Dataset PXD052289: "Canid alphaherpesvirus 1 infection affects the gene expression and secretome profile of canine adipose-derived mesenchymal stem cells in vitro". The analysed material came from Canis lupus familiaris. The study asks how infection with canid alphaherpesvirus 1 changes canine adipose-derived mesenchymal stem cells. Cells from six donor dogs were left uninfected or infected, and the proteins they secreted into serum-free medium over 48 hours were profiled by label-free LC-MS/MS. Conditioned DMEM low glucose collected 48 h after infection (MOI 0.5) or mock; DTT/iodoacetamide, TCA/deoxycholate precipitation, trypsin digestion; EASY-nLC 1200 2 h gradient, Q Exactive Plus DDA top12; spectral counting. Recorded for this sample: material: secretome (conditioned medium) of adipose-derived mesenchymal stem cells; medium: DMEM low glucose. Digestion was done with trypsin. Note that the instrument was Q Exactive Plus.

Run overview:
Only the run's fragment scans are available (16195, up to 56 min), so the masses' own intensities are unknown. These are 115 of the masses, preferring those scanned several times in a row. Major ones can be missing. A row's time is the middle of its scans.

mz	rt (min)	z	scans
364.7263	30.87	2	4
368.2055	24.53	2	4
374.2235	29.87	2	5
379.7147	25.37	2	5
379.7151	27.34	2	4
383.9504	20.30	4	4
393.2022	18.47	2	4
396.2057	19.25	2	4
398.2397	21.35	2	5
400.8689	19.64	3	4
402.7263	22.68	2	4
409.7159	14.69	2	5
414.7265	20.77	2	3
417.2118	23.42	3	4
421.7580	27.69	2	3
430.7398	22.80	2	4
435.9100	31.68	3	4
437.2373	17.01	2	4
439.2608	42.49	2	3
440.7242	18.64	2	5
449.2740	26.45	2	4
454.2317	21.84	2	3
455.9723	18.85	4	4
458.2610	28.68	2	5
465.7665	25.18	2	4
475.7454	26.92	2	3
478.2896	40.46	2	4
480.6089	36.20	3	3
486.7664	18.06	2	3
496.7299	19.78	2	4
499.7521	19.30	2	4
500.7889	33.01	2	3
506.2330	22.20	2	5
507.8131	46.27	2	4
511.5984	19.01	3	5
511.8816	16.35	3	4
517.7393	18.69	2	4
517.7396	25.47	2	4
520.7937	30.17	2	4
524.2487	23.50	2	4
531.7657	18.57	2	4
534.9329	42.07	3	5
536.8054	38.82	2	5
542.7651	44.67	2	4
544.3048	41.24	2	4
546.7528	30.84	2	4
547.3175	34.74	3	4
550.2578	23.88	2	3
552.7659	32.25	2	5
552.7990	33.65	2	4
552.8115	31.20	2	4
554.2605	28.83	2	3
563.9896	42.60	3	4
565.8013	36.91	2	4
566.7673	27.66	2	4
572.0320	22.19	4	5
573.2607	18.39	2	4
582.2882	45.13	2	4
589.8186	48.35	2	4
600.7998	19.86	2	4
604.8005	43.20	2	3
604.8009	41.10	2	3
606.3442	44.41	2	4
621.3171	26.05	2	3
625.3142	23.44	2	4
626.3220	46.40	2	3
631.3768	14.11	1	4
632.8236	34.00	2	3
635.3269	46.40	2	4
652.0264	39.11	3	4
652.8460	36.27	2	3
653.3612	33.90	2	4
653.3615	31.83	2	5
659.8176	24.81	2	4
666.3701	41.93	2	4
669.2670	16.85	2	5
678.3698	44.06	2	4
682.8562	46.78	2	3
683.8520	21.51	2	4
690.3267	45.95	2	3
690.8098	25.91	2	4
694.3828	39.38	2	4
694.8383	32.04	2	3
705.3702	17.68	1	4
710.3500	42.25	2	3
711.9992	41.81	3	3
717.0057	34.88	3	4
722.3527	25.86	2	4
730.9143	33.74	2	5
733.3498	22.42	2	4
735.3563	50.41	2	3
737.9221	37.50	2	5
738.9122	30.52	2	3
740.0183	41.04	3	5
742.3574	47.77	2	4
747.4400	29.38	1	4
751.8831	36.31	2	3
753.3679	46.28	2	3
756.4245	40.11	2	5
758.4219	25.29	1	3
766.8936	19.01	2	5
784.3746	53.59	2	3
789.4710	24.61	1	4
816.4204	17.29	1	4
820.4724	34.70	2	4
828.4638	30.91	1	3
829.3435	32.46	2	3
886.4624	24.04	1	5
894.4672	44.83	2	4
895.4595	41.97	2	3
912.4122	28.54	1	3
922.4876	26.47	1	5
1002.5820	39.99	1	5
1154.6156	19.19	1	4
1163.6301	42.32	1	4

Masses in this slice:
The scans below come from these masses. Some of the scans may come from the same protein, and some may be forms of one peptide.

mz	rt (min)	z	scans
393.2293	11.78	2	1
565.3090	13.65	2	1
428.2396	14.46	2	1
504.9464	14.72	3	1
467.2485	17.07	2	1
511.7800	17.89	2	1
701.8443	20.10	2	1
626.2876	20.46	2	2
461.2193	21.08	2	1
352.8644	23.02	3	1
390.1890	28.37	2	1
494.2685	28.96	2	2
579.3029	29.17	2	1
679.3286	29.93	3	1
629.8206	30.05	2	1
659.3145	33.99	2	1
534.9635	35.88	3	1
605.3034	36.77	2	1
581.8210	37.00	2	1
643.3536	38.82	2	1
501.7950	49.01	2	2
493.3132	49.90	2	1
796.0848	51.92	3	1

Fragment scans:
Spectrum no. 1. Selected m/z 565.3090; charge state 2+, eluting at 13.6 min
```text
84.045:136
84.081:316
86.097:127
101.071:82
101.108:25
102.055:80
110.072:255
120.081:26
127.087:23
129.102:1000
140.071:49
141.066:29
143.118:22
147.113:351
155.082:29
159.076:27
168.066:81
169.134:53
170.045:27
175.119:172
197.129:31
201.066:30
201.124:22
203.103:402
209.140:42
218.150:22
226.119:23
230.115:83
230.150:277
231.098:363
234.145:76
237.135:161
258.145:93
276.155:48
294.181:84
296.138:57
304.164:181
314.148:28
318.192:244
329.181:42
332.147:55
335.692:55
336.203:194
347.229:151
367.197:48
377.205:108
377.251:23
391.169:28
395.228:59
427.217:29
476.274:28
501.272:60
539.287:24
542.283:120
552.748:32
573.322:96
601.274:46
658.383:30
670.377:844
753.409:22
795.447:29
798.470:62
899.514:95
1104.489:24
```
What each peak is: 129.102 y1-H2O | 670.377 y6 | 203.103 a2 | 231.098 b2 | 147.113 y1 | 84.081 imm. K-NH3 | 84.045 imm. E-H2O | 377.205 y3 | 573.322 y5 | 899.514 y8 | 258.145 y2-H2O | 294.181 internal PPV | 102.055 imm. E | 798.470 y7 | 395.228 internal PPVT | 335.692 y6++ | 332.147 b3 | 276.155 y2 | 427.217 internal PVTE | 476.274 y4 | 101.108 imm. K | 539.287 b5-H2O | 753.409 b7
Top candidate: TETKPPVTEK
Assignment confidence: 99%
Could also be: -
Source protein: Microtubule associated protein 1B (A0A8C0QL07)

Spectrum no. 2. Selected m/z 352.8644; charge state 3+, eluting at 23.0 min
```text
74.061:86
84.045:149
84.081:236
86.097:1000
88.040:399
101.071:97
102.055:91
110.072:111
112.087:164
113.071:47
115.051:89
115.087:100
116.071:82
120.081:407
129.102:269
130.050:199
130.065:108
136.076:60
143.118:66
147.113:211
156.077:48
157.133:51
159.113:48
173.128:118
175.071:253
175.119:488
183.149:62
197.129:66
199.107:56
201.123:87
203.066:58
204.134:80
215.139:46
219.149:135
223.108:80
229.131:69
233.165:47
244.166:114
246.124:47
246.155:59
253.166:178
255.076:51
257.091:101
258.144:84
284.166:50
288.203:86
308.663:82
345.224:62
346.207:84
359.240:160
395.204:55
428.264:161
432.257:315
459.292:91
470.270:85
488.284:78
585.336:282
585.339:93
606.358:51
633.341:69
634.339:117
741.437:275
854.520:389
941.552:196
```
What each peak is: 86.097 imm. L/I | 175.119 y1 | 88.040 a1 | 854.520 y7 | 585.336 y5 | 741.437 y6 | 175.071 a2 | 941.552 y8 | 112.087 imm. R-NH3 | 359.240 y3 | 84.045 imm. E-H2O | 173.128 internal SL-CO | 102.055 imm. E | 201.123 internal SL | 288.203 y2 | 470.270 y4-H2O | 488.284 y4 | 203.066 b2 | 284.166 y5-H2O++
Top candidate: DSLRPEALR
Assignment confidence: 99%
Could also be: -
Source protein: Thimet oligopeptidase (THOP1, A0A8C0MK53)

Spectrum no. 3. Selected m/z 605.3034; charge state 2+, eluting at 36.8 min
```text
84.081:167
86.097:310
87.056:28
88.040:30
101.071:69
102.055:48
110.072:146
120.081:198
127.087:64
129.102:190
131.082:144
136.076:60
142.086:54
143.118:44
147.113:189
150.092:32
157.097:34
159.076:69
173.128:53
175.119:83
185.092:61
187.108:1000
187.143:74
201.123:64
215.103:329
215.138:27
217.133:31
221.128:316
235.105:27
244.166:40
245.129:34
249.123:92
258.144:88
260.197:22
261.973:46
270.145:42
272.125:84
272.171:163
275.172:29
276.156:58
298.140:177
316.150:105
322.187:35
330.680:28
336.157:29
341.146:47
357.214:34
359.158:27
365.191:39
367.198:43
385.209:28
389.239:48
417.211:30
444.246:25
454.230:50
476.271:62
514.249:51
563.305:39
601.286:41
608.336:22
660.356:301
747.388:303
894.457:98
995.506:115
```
What each peak is: 187.108 a2 | 215.103 b2 | 221.128 internal TF-CO | 86.097 imm. L/I | 747.388 y7 | 660.356 y6 | 120.081 imm. F | 129.102 y1-H2O | 147.113 y1 | 298.140 b3-H2O | 84.081 imm. K-NH3 | 995.506 y9 | 316.150 b3 | 894.457 y8 | 249.123 internal TF | 258.144 y2-H2O | 272.125 internal SPS | 201.123 internal VT | 476.271 y4 | 185.092 internal SP | 276.156 y2 | 173.128 internal VT-CO | 514.249 internal PSSIE | 102.055 imm. E | 389.239 y3 | 365.191 y7-H2O++ | 563.305 y5 | 157.097 internal SP-CO | 88.040 a1 | 336.157 internal TFS | 385.209 internal PSSI | 330.680 y6++ | 359.158 internal SPSS
Top candidate: DVTFSPSSIEK
Assignment confidence: 99%
Could also be: -
Source protein: Mesencephalic astrocyte derived neurotrophic factor (MANF, A0A8C0YYF9)

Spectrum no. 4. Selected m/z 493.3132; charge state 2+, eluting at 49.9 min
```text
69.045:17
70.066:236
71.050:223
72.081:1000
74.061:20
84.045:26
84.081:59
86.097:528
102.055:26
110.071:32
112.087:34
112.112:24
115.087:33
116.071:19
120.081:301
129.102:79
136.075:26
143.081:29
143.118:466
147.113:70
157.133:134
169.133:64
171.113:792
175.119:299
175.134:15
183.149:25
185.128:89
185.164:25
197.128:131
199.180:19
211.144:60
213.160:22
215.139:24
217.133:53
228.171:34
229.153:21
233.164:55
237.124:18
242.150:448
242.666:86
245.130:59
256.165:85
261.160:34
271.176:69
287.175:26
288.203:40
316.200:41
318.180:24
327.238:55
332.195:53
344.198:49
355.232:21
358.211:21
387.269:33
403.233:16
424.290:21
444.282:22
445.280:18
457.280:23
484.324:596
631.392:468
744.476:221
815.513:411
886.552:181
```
What each peak is: 72.081 imm. V | 171.113 b2 | 484.324 y4 | 86.097 imm. L/I | 631.392 y5 | 143.118 a2 | 242.150 b3 | 815.513 y7 | 120.081 imm. F | 175.119 y1 | 70.066 imm. P | 744.476 y6 | 886.552 y8 | 157.133 internal AL-CO | 197.128 internal PV | 185.128 internal AL | 242.666 y4++ | 256.165 internal AAL | 271.176 y2-NH3 | 169.133 internal PV-CO | 245.130 internal FP | 233.164 internal LF-CO | 327.238 a4 | 217.133 internal FP-CO | 332.195 internal ALF | 344.198 internal FPV | 316.200 y5++ | 288.203 y2 | 261.160 internal LF | 112.087 imm. R-NH3 | 387.269 y3 | 115.087 internal AA-CO | 143.081 internal AA | 185.164 internal VL-CO | 457.280 internal LFPV | 213.160 internal VL | 355.232 b4 | 358.211 internal LFP | 403.233 internal AALF
Top candidate: VAALFPVLR
Assignment confidence: 99%
Could also be: -
Source protein: Sequestosome-1 (SQSTM1, A0A8C0QJ48)

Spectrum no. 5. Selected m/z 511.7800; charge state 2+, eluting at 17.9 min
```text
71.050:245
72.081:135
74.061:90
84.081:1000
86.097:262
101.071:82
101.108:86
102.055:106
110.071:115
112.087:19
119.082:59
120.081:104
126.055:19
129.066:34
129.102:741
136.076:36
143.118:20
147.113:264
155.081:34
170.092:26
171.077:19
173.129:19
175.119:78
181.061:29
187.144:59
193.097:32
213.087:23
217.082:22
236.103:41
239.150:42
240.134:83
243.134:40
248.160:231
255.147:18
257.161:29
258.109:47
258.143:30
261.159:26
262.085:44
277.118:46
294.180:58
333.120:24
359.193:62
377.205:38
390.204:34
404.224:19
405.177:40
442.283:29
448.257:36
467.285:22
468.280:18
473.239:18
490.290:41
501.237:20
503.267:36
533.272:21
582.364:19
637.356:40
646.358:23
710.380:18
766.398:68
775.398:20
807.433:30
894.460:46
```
What each peak is: 84.081 imm. K-NH3 | 129.102 y1-H2O | 147.113 y1 | 86.097 imm. L/I | 248.160 y2 | 102.055 imm. E | 120.081 imm. F | 74.061 imm. T | 101.108 a1 | 240.134 b2-NH3 | 101.071 imm. Q | 766.398 y6 | 359.193 y3-H2O | 894.460 y7 | 239.150 b2-H2O | 490.290 y4 | 405.177 internal QEF | 637.356 y5 | 377.205 y3 | 503.267 parent-NH3++ | 390.204 internal EFL | 257.161 b2 | 646.358 b5 | 533.272 b4 | 775.398 b6
Top candidate: KQEFLETK
Assignment confidence: 99%
Could also be: -
Source protein: Charged multivesicular body protein 4B (CHMP4B, A0A8C0QE10)

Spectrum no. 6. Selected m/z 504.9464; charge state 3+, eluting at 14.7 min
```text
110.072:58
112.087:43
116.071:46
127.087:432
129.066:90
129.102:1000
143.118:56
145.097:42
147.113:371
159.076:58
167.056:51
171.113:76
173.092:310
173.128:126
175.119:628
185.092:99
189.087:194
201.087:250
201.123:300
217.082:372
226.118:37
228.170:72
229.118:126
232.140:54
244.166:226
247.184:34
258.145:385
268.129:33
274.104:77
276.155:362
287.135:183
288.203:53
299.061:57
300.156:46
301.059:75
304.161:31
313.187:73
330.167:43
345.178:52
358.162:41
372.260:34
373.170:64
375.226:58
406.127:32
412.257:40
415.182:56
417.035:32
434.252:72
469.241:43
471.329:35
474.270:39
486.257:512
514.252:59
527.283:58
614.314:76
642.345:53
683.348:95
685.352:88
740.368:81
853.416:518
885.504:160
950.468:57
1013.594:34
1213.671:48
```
What each peak is: 129.102 y1-H2O | 147.113 y1 | 173.092 a2 | 201.087 b2 | 244.166 y2 | 885.504 y8 | 434.252 y8-H2O++ | 1213.671 y11 | 300.156 b3 | 471.329 y4 | 1013.594 y9 | 372.260 y3
Top candidate: AEVAEKPTTDVKPK
Assignment confidence: 99%
Could also be: -
Source protein: Microtubule associated protein 1B (A0A8C0QL07)

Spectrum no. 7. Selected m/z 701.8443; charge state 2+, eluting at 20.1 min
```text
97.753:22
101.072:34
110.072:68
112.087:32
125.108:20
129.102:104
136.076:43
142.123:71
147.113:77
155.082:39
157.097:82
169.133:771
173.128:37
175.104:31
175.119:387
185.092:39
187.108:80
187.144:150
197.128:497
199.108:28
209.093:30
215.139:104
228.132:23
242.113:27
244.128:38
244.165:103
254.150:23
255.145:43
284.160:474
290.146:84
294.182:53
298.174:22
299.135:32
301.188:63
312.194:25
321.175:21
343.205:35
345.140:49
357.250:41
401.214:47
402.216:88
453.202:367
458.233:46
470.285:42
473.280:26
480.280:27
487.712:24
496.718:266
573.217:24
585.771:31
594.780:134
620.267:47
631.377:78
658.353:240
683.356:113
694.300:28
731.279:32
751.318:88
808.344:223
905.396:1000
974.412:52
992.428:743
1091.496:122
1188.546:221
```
What each peak is: 905.396 y9 | 992.428 y10 | 197.128 b2-H2O | 284.160 internal PVS | 175.119 y1 | 453.202 y9++ | 496.718 y10++ | 808.344 y8 | 1188.546 y12 | 187.144 a2 | 594.780 y12++ | 1091.496 y11 | 215.139 b2 | 751.318 y7 | 290.146 y2 | 157.097 internal SP-CO | 187.108 internal VS | 294.182 b3-H2O | 974.412 y10-H2O | 185.092 internal SP | 155.082 internal PG | 112.087 imm. R-NH3 | 299.135 internal SPGG | 585.771 y12-H2O++ | 199.108 internal TP | 694.300 y6 | 480.280 b5-H2O | 242.113 internal SPG | 312.194 b3 | 487.712 y10-H2O++ | 298.174 internal TPV
Top candidate: LTPVSPGGSSTEDR
Assignment confidence: 99%
Could also be: -
Source protein: Sequestosome-1 (SQSTM1, A0A8C0QJ48)

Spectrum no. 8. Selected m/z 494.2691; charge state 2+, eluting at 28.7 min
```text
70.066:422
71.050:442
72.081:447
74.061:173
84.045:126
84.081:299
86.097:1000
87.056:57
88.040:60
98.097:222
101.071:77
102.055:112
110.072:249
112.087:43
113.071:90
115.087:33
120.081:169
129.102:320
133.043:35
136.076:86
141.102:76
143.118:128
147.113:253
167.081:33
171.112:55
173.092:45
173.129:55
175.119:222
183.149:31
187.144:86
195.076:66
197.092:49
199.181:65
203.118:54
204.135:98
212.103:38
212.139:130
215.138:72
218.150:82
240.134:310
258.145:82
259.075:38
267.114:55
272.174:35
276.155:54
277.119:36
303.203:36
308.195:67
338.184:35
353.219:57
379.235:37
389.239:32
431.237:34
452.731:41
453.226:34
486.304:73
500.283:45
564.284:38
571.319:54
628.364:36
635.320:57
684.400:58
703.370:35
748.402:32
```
What each peak is: 86.097 imm. L/I | 72.081 imm. V | 129.102 y1-H2O | 240.134 b2 | 84.081 imm. K-NH3 | 147.113 y1 | 98.097 a1 | 212.139 a2 | 204.135 y2 | 684.400 y7-CH4SO | 87.056 imm. N | 635.320 y6 | 353.219 b3 | 571.319 y6-CH4SO | 500.283 y5-CH4SO | 564.284 y5 | 303.203 y3 | 748.402 y7
Top candidate: [+26.0157]-VNLAM[+15.9949]NVGK
Assignment confidence: 60%
Could also be: anything else - 40%
Source protein: Pyruvate kinase (PKM, A0A8C0YZD9), if the peptide is right

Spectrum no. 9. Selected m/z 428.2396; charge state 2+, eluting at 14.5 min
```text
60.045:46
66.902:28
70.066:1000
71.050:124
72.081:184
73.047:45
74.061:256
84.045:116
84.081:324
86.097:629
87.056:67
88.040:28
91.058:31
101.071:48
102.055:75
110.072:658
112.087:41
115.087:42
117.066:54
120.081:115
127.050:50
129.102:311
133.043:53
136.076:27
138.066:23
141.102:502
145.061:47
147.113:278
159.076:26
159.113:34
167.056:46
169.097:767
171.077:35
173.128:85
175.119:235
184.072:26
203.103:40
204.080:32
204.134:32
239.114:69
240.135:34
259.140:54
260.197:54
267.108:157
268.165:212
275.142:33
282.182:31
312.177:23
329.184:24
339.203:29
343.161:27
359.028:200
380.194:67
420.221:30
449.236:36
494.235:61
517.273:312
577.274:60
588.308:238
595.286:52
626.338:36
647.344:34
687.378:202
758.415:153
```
What each peak is: 110.072 imm. H | 86.097 imm. L/I | 84.081 imm. K-NH3 | 129.102 y1-H2O | 147.113 y1 | 74.061 imm. T | 267.108 b2 | 84.045 imm. E-H2O | 102.055 imm. E | 239.114 a2 | 380.194 b3 | 87.056 imm. N | 494.235 b4 | 577.274 b5-H2O | 260.197 y2 | 595.286 b5 | 329.184 internal INT
Top candidate: HEINTIK isolated at M+1
Assignment confidence: 60%
Could also be: PAVAPSSAR - 20%; anything else - 20%
Another sequence also explains some of the peaks.
Source protein: Procollagen-lysine,2-oxoglutarate 5-dioxygenase 2 (PLOD2, A0A8C0QGQ1), if the peptide is right

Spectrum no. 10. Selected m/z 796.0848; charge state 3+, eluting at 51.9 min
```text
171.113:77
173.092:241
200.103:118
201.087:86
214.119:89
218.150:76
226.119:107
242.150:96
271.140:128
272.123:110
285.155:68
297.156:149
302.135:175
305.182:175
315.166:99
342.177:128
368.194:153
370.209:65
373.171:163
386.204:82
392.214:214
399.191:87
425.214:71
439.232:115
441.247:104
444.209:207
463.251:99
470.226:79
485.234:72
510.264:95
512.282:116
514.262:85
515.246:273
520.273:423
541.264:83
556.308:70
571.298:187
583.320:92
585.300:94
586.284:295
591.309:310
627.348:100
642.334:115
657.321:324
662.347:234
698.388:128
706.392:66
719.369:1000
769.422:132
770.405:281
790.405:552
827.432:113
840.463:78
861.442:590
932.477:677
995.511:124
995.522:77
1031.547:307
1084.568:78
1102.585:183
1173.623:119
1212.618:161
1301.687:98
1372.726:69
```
What each peak is: 719.369 y9 | 932.477 y12 | 861.442 y11 | 790.405 y10 | 520.273 y6 | 657.321 b8 | 591.309 y7 | 1031.547 y13 | 586.284 b7 | 770.405 b9 | 515.246 b6 | 173.092 b2 | 662.347 y8 | 392.214 y4 | 444.209 b5 | 1102.585 y14 | 302.135 b3 | 305.182 y3 | 373.171 b4 | 1212.618 b15 | 271.140 internal AGAA | 995.511 b12-H2O | 1173.623 y15 | 200.103 internal AGA | 642.334 y17-H2O++ | 827.432 b10 | 272.123 internal AEA | 463.251 y5 | 315.166 internal GSVA | 1301.687 y17 | 242.150 internal ALG | 214.119 internal AAA | 201.087 internal AE | 1084.568 b13 | 171.113 internal LG | 218.150 y2 | 1372.726 y18 | 285.155 internal AAAA
Top candidate: TAEAAAAALGSVAGAAAVAAAGAAGASSAK isolated at M+1
Assignment confidence: 99%
Could also be: -
Source protein: Microtubule associated protein 1B (A0A8C0QL07)

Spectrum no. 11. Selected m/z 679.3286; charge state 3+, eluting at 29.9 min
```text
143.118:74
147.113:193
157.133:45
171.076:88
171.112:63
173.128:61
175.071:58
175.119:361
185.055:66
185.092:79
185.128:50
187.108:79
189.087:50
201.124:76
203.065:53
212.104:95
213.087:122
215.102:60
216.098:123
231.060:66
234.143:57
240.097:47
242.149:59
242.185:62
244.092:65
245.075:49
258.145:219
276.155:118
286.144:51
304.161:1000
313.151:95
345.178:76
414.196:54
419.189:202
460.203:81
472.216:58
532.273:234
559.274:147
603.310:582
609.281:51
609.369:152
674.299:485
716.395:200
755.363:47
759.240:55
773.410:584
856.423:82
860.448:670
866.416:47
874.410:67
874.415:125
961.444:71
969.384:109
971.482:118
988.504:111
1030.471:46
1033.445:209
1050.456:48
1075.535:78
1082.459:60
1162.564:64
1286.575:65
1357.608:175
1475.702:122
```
What each peak is: 304.161 y2 | 860.448 y8 | 773.410 y7 | 603.310 y5 | 674.299 b6 | 175.119 y1 | 532.273 y4 | 258.145 internal SGL | 419.189 y3 | 716.395 y6 | 559.274 b5 | 874.415 b8 | 216.098 internal SQ | 971.482 y9-NH3 | 988.504 y9 | 171.076 internal TS-H2O | 460.203 b4 | 187.108 internal DV-CO | 1075.535 y10 | 201.124 internal VT | 345.178 b3 | 143.118 internal GL-CO | 961.444 b9 | 231.060 internal DD | 1162.564 y11 | 171.112 internal GL | 173.128 internal VT-CO | 215.102 internal DV | 242.149 internal GLA | 175.071 internal SS | 203.065 internal DD-CO | 189.087 internal TS | 185.128 internal LA | 245.075 internal DE | 755.363 b7-H2O | 1030.471 b10-H2O | 157.133 internal LA-CO
Top candidate: KTDDVDVTSSQSGLALDER
Assignment confidence: 99%
Could also be: -
Source protein: Microtubule associated protein 1B (A0A8C0QL07)

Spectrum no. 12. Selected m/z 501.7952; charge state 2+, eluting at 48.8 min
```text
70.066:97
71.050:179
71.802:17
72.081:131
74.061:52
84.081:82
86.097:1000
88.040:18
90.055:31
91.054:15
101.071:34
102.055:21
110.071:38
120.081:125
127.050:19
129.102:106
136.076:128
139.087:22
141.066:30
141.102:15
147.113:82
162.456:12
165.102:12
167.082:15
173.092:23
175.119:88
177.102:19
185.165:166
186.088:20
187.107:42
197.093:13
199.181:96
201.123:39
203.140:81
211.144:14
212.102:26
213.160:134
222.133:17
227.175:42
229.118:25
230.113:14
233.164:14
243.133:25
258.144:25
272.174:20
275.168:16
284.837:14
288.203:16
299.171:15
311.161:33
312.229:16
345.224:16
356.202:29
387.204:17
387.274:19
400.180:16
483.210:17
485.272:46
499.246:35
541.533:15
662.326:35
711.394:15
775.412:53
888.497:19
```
What each peak is: 86.097 imm. L/I | 185.165 internal VL-CO | 213.160 internal VL | 72.081 imm. V | 199.181 a2 | 175.119 y1 | 775.412 y6 | 485.272 y4-NH3 | 227.175 b2 | 662.326 y5 | 387.274 y3 | 888.497 y7 | 88.040 imm. D | 387.204 internal LLC[+57.0215] | 288.203 y2
Top candidate: ILLC[+57.0215]DVLR isolated at M+1
Assignment confidence: 85%
Could also be: anything else - 15%
Source protein: Phosphoinositide phospholipase C (PLCD1, A0A8C0MRX5)

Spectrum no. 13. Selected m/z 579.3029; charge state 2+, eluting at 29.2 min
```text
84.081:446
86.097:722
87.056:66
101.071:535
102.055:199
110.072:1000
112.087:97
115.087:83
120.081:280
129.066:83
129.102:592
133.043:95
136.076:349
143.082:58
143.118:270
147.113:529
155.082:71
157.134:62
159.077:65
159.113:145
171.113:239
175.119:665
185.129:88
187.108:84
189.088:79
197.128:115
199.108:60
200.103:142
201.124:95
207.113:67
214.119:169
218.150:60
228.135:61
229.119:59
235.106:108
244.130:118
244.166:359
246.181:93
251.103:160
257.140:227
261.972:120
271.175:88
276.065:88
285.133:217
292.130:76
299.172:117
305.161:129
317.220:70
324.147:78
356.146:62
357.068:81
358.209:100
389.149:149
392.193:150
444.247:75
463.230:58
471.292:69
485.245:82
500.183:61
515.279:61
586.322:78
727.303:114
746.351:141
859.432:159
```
What each peak is: 86.097 imm. L/I | 129.102 y1-H2O | 101.071 imm. Q | 147.113 y1 | 84.081 imm. K-NH3 | 244.166 y2 | 143.118 a2 | 171.113 b2 | 859.432 y7 | 389.149 internal LC[+57.0215]D | 746.351 y6 | 299.172 b3 | 358.209 y3 | 133.043 imm. C(cam) | 271.175 a3 | 485.245 y8-H2O++ | 586.322 y5 | 471.292 y4 | 87.056 imm. N
Top candidate: VAQLC[+57.0215]DLNPK
Assignment confidence: 75%
Could also be: anything else - 25%

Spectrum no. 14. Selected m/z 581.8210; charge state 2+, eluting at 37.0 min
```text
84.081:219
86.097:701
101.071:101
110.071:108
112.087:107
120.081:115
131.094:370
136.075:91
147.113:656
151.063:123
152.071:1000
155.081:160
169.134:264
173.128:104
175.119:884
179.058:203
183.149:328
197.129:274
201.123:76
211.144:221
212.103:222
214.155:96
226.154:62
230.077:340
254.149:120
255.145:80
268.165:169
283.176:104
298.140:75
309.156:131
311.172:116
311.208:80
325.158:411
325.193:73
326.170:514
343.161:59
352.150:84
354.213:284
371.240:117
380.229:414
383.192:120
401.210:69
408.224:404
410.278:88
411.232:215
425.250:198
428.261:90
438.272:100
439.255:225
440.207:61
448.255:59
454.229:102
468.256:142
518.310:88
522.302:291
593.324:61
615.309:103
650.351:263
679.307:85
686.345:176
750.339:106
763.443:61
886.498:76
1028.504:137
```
What each peak is: no ion series assigned
Top candidate: unidentified

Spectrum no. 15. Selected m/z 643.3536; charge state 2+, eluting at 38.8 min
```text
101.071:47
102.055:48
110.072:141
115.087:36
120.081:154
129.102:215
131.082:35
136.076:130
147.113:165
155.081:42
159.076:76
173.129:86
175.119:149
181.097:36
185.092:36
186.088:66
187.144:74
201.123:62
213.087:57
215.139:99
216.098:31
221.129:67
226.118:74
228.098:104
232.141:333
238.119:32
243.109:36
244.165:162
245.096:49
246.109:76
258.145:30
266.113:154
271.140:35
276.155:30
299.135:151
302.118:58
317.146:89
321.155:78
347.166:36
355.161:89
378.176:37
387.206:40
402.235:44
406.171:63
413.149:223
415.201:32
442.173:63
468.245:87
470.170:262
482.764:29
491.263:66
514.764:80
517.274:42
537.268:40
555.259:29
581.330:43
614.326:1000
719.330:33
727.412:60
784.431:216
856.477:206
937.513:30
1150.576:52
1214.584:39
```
What each peak is: 129.102 y1-H2O | 856.477 y7 | 147.113 y1 | 299.135 b4-H2O | 228.098 b3-H2O | 317.146 b4 | 159.076 b2 | 246.109 b3 | 102.055 imm. E | 101.071 imm. Q | 131.082 a2 | 258.145 y2-H2O | 276.155 y2
Top candidate: TGSAIPQELLEK
Assignment confidence: 99%
Could also be: -
Source protein: Thimet oligopeptidase (THOP1, A0A8C0MK53)

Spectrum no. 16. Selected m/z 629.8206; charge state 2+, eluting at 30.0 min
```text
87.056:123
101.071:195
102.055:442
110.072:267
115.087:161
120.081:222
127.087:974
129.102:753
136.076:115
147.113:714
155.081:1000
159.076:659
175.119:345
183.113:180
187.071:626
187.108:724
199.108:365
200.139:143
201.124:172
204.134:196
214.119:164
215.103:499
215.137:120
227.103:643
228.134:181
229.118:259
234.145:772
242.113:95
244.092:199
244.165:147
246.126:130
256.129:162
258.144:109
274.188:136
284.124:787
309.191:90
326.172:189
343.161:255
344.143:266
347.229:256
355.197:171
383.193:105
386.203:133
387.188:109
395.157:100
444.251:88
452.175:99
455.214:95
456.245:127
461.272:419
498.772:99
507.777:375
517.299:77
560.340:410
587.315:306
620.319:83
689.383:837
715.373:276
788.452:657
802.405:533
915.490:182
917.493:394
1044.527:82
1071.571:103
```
What each peak is: 187.108 a2 | 802.405 y8 | 215.103 b2 | 102.055 imm. E | 175.119 y1 | 587.315 y5 | 715.373 y7 | 344.143 b3 | 915.490 y9 | 274.188 y2 | 386.203 y3-NH3 | 1044.527 y10
Top candidate: DVELSGAPSEVR
Assignment confidence: 90%
Could also be: -
Source protein: Tankyrase 1 binding protein 1 (TNKS1BP1, A0A8P0NAH8)
Apparently also in the isolation window: GEGPEVEVNLSK (2+, m/z 629.32): 147.113 y1 | 187.071 b2 | 234.145 y2 | 244.092 b3 | 347.229 y3 | 461.272 y4 | 560.340 y5 | 689.383 y6 | 788.452 y7 | 917.493 y8 | 1071.571 y10

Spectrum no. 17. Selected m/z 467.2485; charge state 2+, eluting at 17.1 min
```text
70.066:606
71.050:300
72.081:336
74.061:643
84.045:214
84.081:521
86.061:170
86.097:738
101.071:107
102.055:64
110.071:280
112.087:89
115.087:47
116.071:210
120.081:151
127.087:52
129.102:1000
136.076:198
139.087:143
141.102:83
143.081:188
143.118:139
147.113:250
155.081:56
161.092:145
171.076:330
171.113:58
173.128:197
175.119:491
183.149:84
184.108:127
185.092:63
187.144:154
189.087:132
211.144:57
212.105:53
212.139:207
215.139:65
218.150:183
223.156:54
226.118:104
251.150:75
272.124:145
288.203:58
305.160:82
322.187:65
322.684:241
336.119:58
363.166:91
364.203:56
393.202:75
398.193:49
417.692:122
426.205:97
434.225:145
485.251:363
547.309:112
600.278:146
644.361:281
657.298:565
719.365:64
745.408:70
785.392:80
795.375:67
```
What each peak is: 129.102 y1-H2O | 86.097 imm. L/I | 74.061 imm. T | 70.066 imm. P | 84.081 imm. K-NH3 | 171.076 b2-H2O | 644.361 y6 | 147.113 y1 | 322.684 y6++ | 84.045 imm. E-H2O | 218.150 y2 | 161.092 a2 | 272.124 b3-H2O | 434.225 y4 | 189.087 b2 | 547.309 y5 | 745.408 y7 | 102.055 imm. E | 364.203 y7-H2O++
Top candidate: STTPLSEAK
Assignment confidence: 99%
Could also be: -
Source protein: Microtubule associated protein 1B (A0A8C0QL07)

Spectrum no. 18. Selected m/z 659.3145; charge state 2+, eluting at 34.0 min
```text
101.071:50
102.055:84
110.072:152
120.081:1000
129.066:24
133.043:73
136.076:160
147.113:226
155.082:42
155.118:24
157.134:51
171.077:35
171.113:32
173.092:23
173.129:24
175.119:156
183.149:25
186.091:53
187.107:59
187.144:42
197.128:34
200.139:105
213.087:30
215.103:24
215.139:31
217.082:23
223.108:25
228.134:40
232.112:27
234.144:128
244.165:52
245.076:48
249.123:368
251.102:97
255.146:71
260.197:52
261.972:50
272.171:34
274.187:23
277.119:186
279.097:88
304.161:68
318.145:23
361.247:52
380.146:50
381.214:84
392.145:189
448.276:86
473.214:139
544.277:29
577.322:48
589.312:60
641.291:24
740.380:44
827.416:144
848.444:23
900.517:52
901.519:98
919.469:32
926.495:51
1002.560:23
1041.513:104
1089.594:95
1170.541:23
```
What each peak is: 120.081 imm. F | 249.123 a2 | 147.113 y1 | 392.145 b3 | 277.119 b2 | 136.076 imm. Y | 827.416 y7 | 1041.513 y9 | 251.102 internal SY | 448.276 y4 | 102.055 imm. E | 187.107 internal VS | 260.197 y2 | 361.247 y3 | 926.495 y8 | 380.146 internal SYE | 245.076 internal ED | 577.322 y5 | 740.380 y6 | 187.144 internal TL-CO | 197.128 internal TL-H2O | 215.139 internal TL | 223.108 internal SY-CO | 215.103 internal DV | 217.082 internal ES | 1170.541 y10
Top candidate: FEDVSYESTLK
Assignment confidence: 99%
Could also be: -
Source protein: Thimet oligopeptidase (THOP1, A0A8C0MK53)

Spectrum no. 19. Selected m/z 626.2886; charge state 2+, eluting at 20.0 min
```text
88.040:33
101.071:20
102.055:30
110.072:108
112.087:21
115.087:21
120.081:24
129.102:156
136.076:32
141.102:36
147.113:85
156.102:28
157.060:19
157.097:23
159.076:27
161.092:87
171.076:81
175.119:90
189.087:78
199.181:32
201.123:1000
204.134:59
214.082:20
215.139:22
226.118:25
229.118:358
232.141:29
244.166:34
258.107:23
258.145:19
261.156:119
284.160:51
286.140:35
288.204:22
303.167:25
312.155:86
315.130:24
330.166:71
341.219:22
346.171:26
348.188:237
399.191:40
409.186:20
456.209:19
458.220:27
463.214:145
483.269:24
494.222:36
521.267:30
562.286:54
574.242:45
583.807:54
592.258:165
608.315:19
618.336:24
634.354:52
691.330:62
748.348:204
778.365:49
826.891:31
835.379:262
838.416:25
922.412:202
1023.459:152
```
What each peak is: 201.123 a2 | 229.118 b2 | 835.379 y9 | 348.188 y4 | 748.348 y8 | 922.412 y10 | 592.258 y6 | 129.102 y1-H2O | 1023.459 y11 | 463.214 y5 | 261.156 y3 | 161.092 internal TS-CO | 312.155 b3-H2O | 147.113 y1 | 171.076 internal TS-H2O | 189.087 internal TS | 330.166 b3 | 691.330 y7 | 204.134 y2 | 574.242 y6-H2O | 399.191 b4-H2O | 286.140 internal GVE | 88.040 a1 | 102.055 imm. E | 346.171 y7++ | 157.097 internal GV | 215.139 internal LT | 409.186 y9-H2O++
Top candidate: DLTSSGVEDSGGK
Assignment confidence: 99%
Could also be: -
Source protein: Microtubule associated protein 1B (A0A8C0QL07)

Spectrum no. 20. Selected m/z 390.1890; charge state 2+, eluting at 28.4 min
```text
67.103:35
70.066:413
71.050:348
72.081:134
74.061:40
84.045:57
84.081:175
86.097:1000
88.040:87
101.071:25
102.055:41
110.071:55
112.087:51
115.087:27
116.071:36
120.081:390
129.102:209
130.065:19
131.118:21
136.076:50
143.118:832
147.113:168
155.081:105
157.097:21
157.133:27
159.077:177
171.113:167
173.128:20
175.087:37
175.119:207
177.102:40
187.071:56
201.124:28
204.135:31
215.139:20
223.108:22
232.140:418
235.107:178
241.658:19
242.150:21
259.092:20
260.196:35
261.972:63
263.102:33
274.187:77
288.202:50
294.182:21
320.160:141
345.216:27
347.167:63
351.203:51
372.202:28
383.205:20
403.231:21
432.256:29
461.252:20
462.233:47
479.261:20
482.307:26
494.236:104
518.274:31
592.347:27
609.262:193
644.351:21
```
What each peak is: 86.097 imm. L/I | 143.118 a2 | 232.140 y2 | 120.081 imm. F | 175.119 y1 | 609.262 y5 | 235.107 internal DF-CO | 171.113 b2 | 494.236 y4 | 88.040 imm. D | 347.167 y3 | 112.087 imm. R-NH3 | 263.102 internal DF
Top candidate: GLDFDGR
Assignment confidence: 70%
Could also be: anything else - 30%
Source protein: Thimet oligopeptidase (THOP1, A0A8C0MK53), if the peptide is right

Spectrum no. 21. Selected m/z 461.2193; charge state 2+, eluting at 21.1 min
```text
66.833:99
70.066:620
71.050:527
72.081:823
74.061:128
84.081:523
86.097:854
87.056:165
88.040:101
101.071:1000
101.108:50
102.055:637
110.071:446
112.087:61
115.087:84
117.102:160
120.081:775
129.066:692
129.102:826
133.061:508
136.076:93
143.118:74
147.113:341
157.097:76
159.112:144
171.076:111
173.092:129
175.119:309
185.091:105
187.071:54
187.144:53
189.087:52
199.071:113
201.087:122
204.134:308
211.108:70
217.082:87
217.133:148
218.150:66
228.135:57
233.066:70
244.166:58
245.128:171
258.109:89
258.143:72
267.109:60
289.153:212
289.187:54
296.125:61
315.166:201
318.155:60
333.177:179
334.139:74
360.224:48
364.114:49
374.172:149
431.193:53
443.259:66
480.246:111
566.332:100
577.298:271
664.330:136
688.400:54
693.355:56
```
What each peak is: 101.071 a2 | 129.102 y1-H2O | 120.081 imm. F | 129.066 b2 | 102.055 imm. E | 70.066 imm. P | 84.081 imm. K-NH3 | 147.113 y1 | 204.134 y2 | 577.298 y5 | 289.153 y5++ | 315.166 y3-H2O | 333.177 y3 | 374.172 internal PFE | 664.330 y6 | 480.246 y4 | 258.109 b3 | 334.139 internal FEG | 431.193 internal PFEG | 101.108 imm. K
Top candidate: GAESPFEGK
Assignment confidence: 99%
Could also be: -
Source protein: Microtubule associated protein 1B (A0A8C0QL07)

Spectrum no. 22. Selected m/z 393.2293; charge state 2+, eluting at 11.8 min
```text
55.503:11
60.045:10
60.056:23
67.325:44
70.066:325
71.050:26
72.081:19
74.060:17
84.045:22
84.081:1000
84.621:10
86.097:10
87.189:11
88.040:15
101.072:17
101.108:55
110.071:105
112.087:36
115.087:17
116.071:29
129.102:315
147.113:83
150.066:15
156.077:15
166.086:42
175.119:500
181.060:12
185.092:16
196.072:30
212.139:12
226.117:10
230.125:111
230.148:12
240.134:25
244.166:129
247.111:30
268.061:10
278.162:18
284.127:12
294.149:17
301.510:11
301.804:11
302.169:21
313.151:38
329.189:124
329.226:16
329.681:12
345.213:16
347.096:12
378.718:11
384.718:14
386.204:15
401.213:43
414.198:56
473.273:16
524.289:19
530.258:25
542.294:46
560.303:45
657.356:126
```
What each peak is: 84.081 imm. K-NH3 | 70.066 imm. P | 129.102 y1-H2O | 244.166 y2 | 657.356 y7 | 147.113 y1 | 414.198 internal PSGAT | 101.108 a1 | 542.294 b6 | 560.303 y6 | 313.151 internal PSGA | 74.060 imm. T | 345.213 y3 | 473.273 y5 | 384.718 parent-NH3++ | 60.045 imm. S
Top candidate: KPSGATPK
Assignment confidence: 99%
Could also be: -
Source protein: a variant or close relative of Histone H2B (A0A8C0TVM6)

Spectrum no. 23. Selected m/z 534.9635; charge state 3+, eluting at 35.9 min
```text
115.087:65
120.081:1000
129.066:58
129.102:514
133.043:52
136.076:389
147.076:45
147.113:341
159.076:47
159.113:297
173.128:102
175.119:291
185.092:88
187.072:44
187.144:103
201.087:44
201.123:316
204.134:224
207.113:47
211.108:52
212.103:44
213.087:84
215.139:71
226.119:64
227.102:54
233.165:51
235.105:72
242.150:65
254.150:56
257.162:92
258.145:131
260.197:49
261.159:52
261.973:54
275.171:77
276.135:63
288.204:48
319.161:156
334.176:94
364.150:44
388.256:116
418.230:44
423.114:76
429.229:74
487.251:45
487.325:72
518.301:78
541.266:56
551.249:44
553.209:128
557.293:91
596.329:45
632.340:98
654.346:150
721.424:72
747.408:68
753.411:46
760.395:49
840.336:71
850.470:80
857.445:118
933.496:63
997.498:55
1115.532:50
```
What each peak is: 129.102 y1-H2O | 136.076 imm. Y | 147.113 y1 | 319.161 b6-NH3++ | 654.346 b6 | 258.145 y2-NH3 | 388.256 y3 | 334.176 internal AYV | 257.162 y2-H2O | 557.293 b5 | 850.470 y7 | 275.171 y2 | 487.325 y4 | 721.424 y6 | 753.411 b7 | 364.150 internal EAY
Top candidate: LKDAEPVEAYVLQK
Assignment confidence: 98%
Could also be: -
Source protein: Microtubule associated protein 1B (A0A8C0QL07)

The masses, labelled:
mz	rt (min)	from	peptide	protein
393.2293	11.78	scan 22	KPSGATPK	a variant or close relative of Histone H2B (A0A8C0TVM6)
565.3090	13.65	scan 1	TETKPPVTEK	Microtubule associated protein 1B (A0A8C0QL07)
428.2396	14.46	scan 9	HEINTIK isolated at M+1 (uncertain)	PLOD2, if the peptide is right
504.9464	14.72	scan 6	AEVAEKPTTDVKPK	Microtubule associated protein 1B (A0A8C0QL07)
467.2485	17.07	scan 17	STTPLSEAK	Microtubule associated protein 1B (A0A8C0QL07)
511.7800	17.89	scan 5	KQEFLETK	CHMP4B
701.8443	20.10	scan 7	LTPVSPGGSSTEDR	SQSTM1
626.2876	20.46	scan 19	DLTSSGVEDSGGK	Microtubule associated protein 1B (A0A8C0QL07)
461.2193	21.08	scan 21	GAESPFEGK	Microtubule associated protein 1B (A0A8C0QL07)
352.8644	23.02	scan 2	DSLRPEALR	THOP1
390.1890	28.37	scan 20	GLDFDGR (uncertain)	THOP1, if the peptide is right
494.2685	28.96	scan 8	[+26.0157]-VNLAM[+15.9949]NVGK (uncertain)	PKM, if the peptide is right
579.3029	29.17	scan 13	VAQLC[+57.0215]DLNPK (uncertain)	-
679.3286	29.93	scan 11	KTDDVDVTSSQSGLALDER	Microtubule associated protein 1B (A0A8C0QL07)
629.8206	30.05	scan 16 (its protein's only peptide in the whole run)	DVELSGAPSEVR	TNKS1BP1 (rests on one peptide)
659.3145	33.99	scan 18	FEDVSYESTLK	THOP1
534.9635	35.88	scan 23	LKDAEPVEAYVLQK	Microtubule associated protein 1B (A0A8C0QL07)
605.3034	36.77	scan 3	DVTFSPSSIEK	MANF
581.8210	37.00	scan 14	unknown	-
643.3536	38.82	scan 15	TGSAIPQELLEK	THOP1
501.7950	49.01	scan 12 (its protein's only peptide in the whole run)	ILLC[+57.0215]DVLR isolated at M+1	PLCD1 (rests on one peptide)
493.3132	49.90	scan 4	VAALFPVLR	SQSTM1
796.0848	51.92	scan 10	TAEAAAAALGSVAGAAAVAAAGAAGASSAK isolated at M+1	Microtubule associated protein 1B (A0A8C0QL07)

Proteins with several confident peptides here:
- Scans 1, 6, 10, 11, 17, 19, 21 and 23: 8 peptides of Microtubule associated protein 1B (A0A8C0QL07). These scans cover residues 702-711, 726-739, 850-858, 899-928, 974-987, 1532-1540, 1585-1603 and 1959-1971 of its 2576 residues.
- Scans 2, 15 and 18: 3 peptides of Thimet oligopeptidase (THOP1, A0A8C0MK53). These scans cover residues 56-66, 132-140 and 527-538 of its 688 residues. Scan 20 may belong here too.
- Scans 4 and 7: 2 peptides of Sequestosome-1 (SQSTM1, A0A8C0QJ48). These scans cover residues 53-61 and 290-303 of its 463 residues.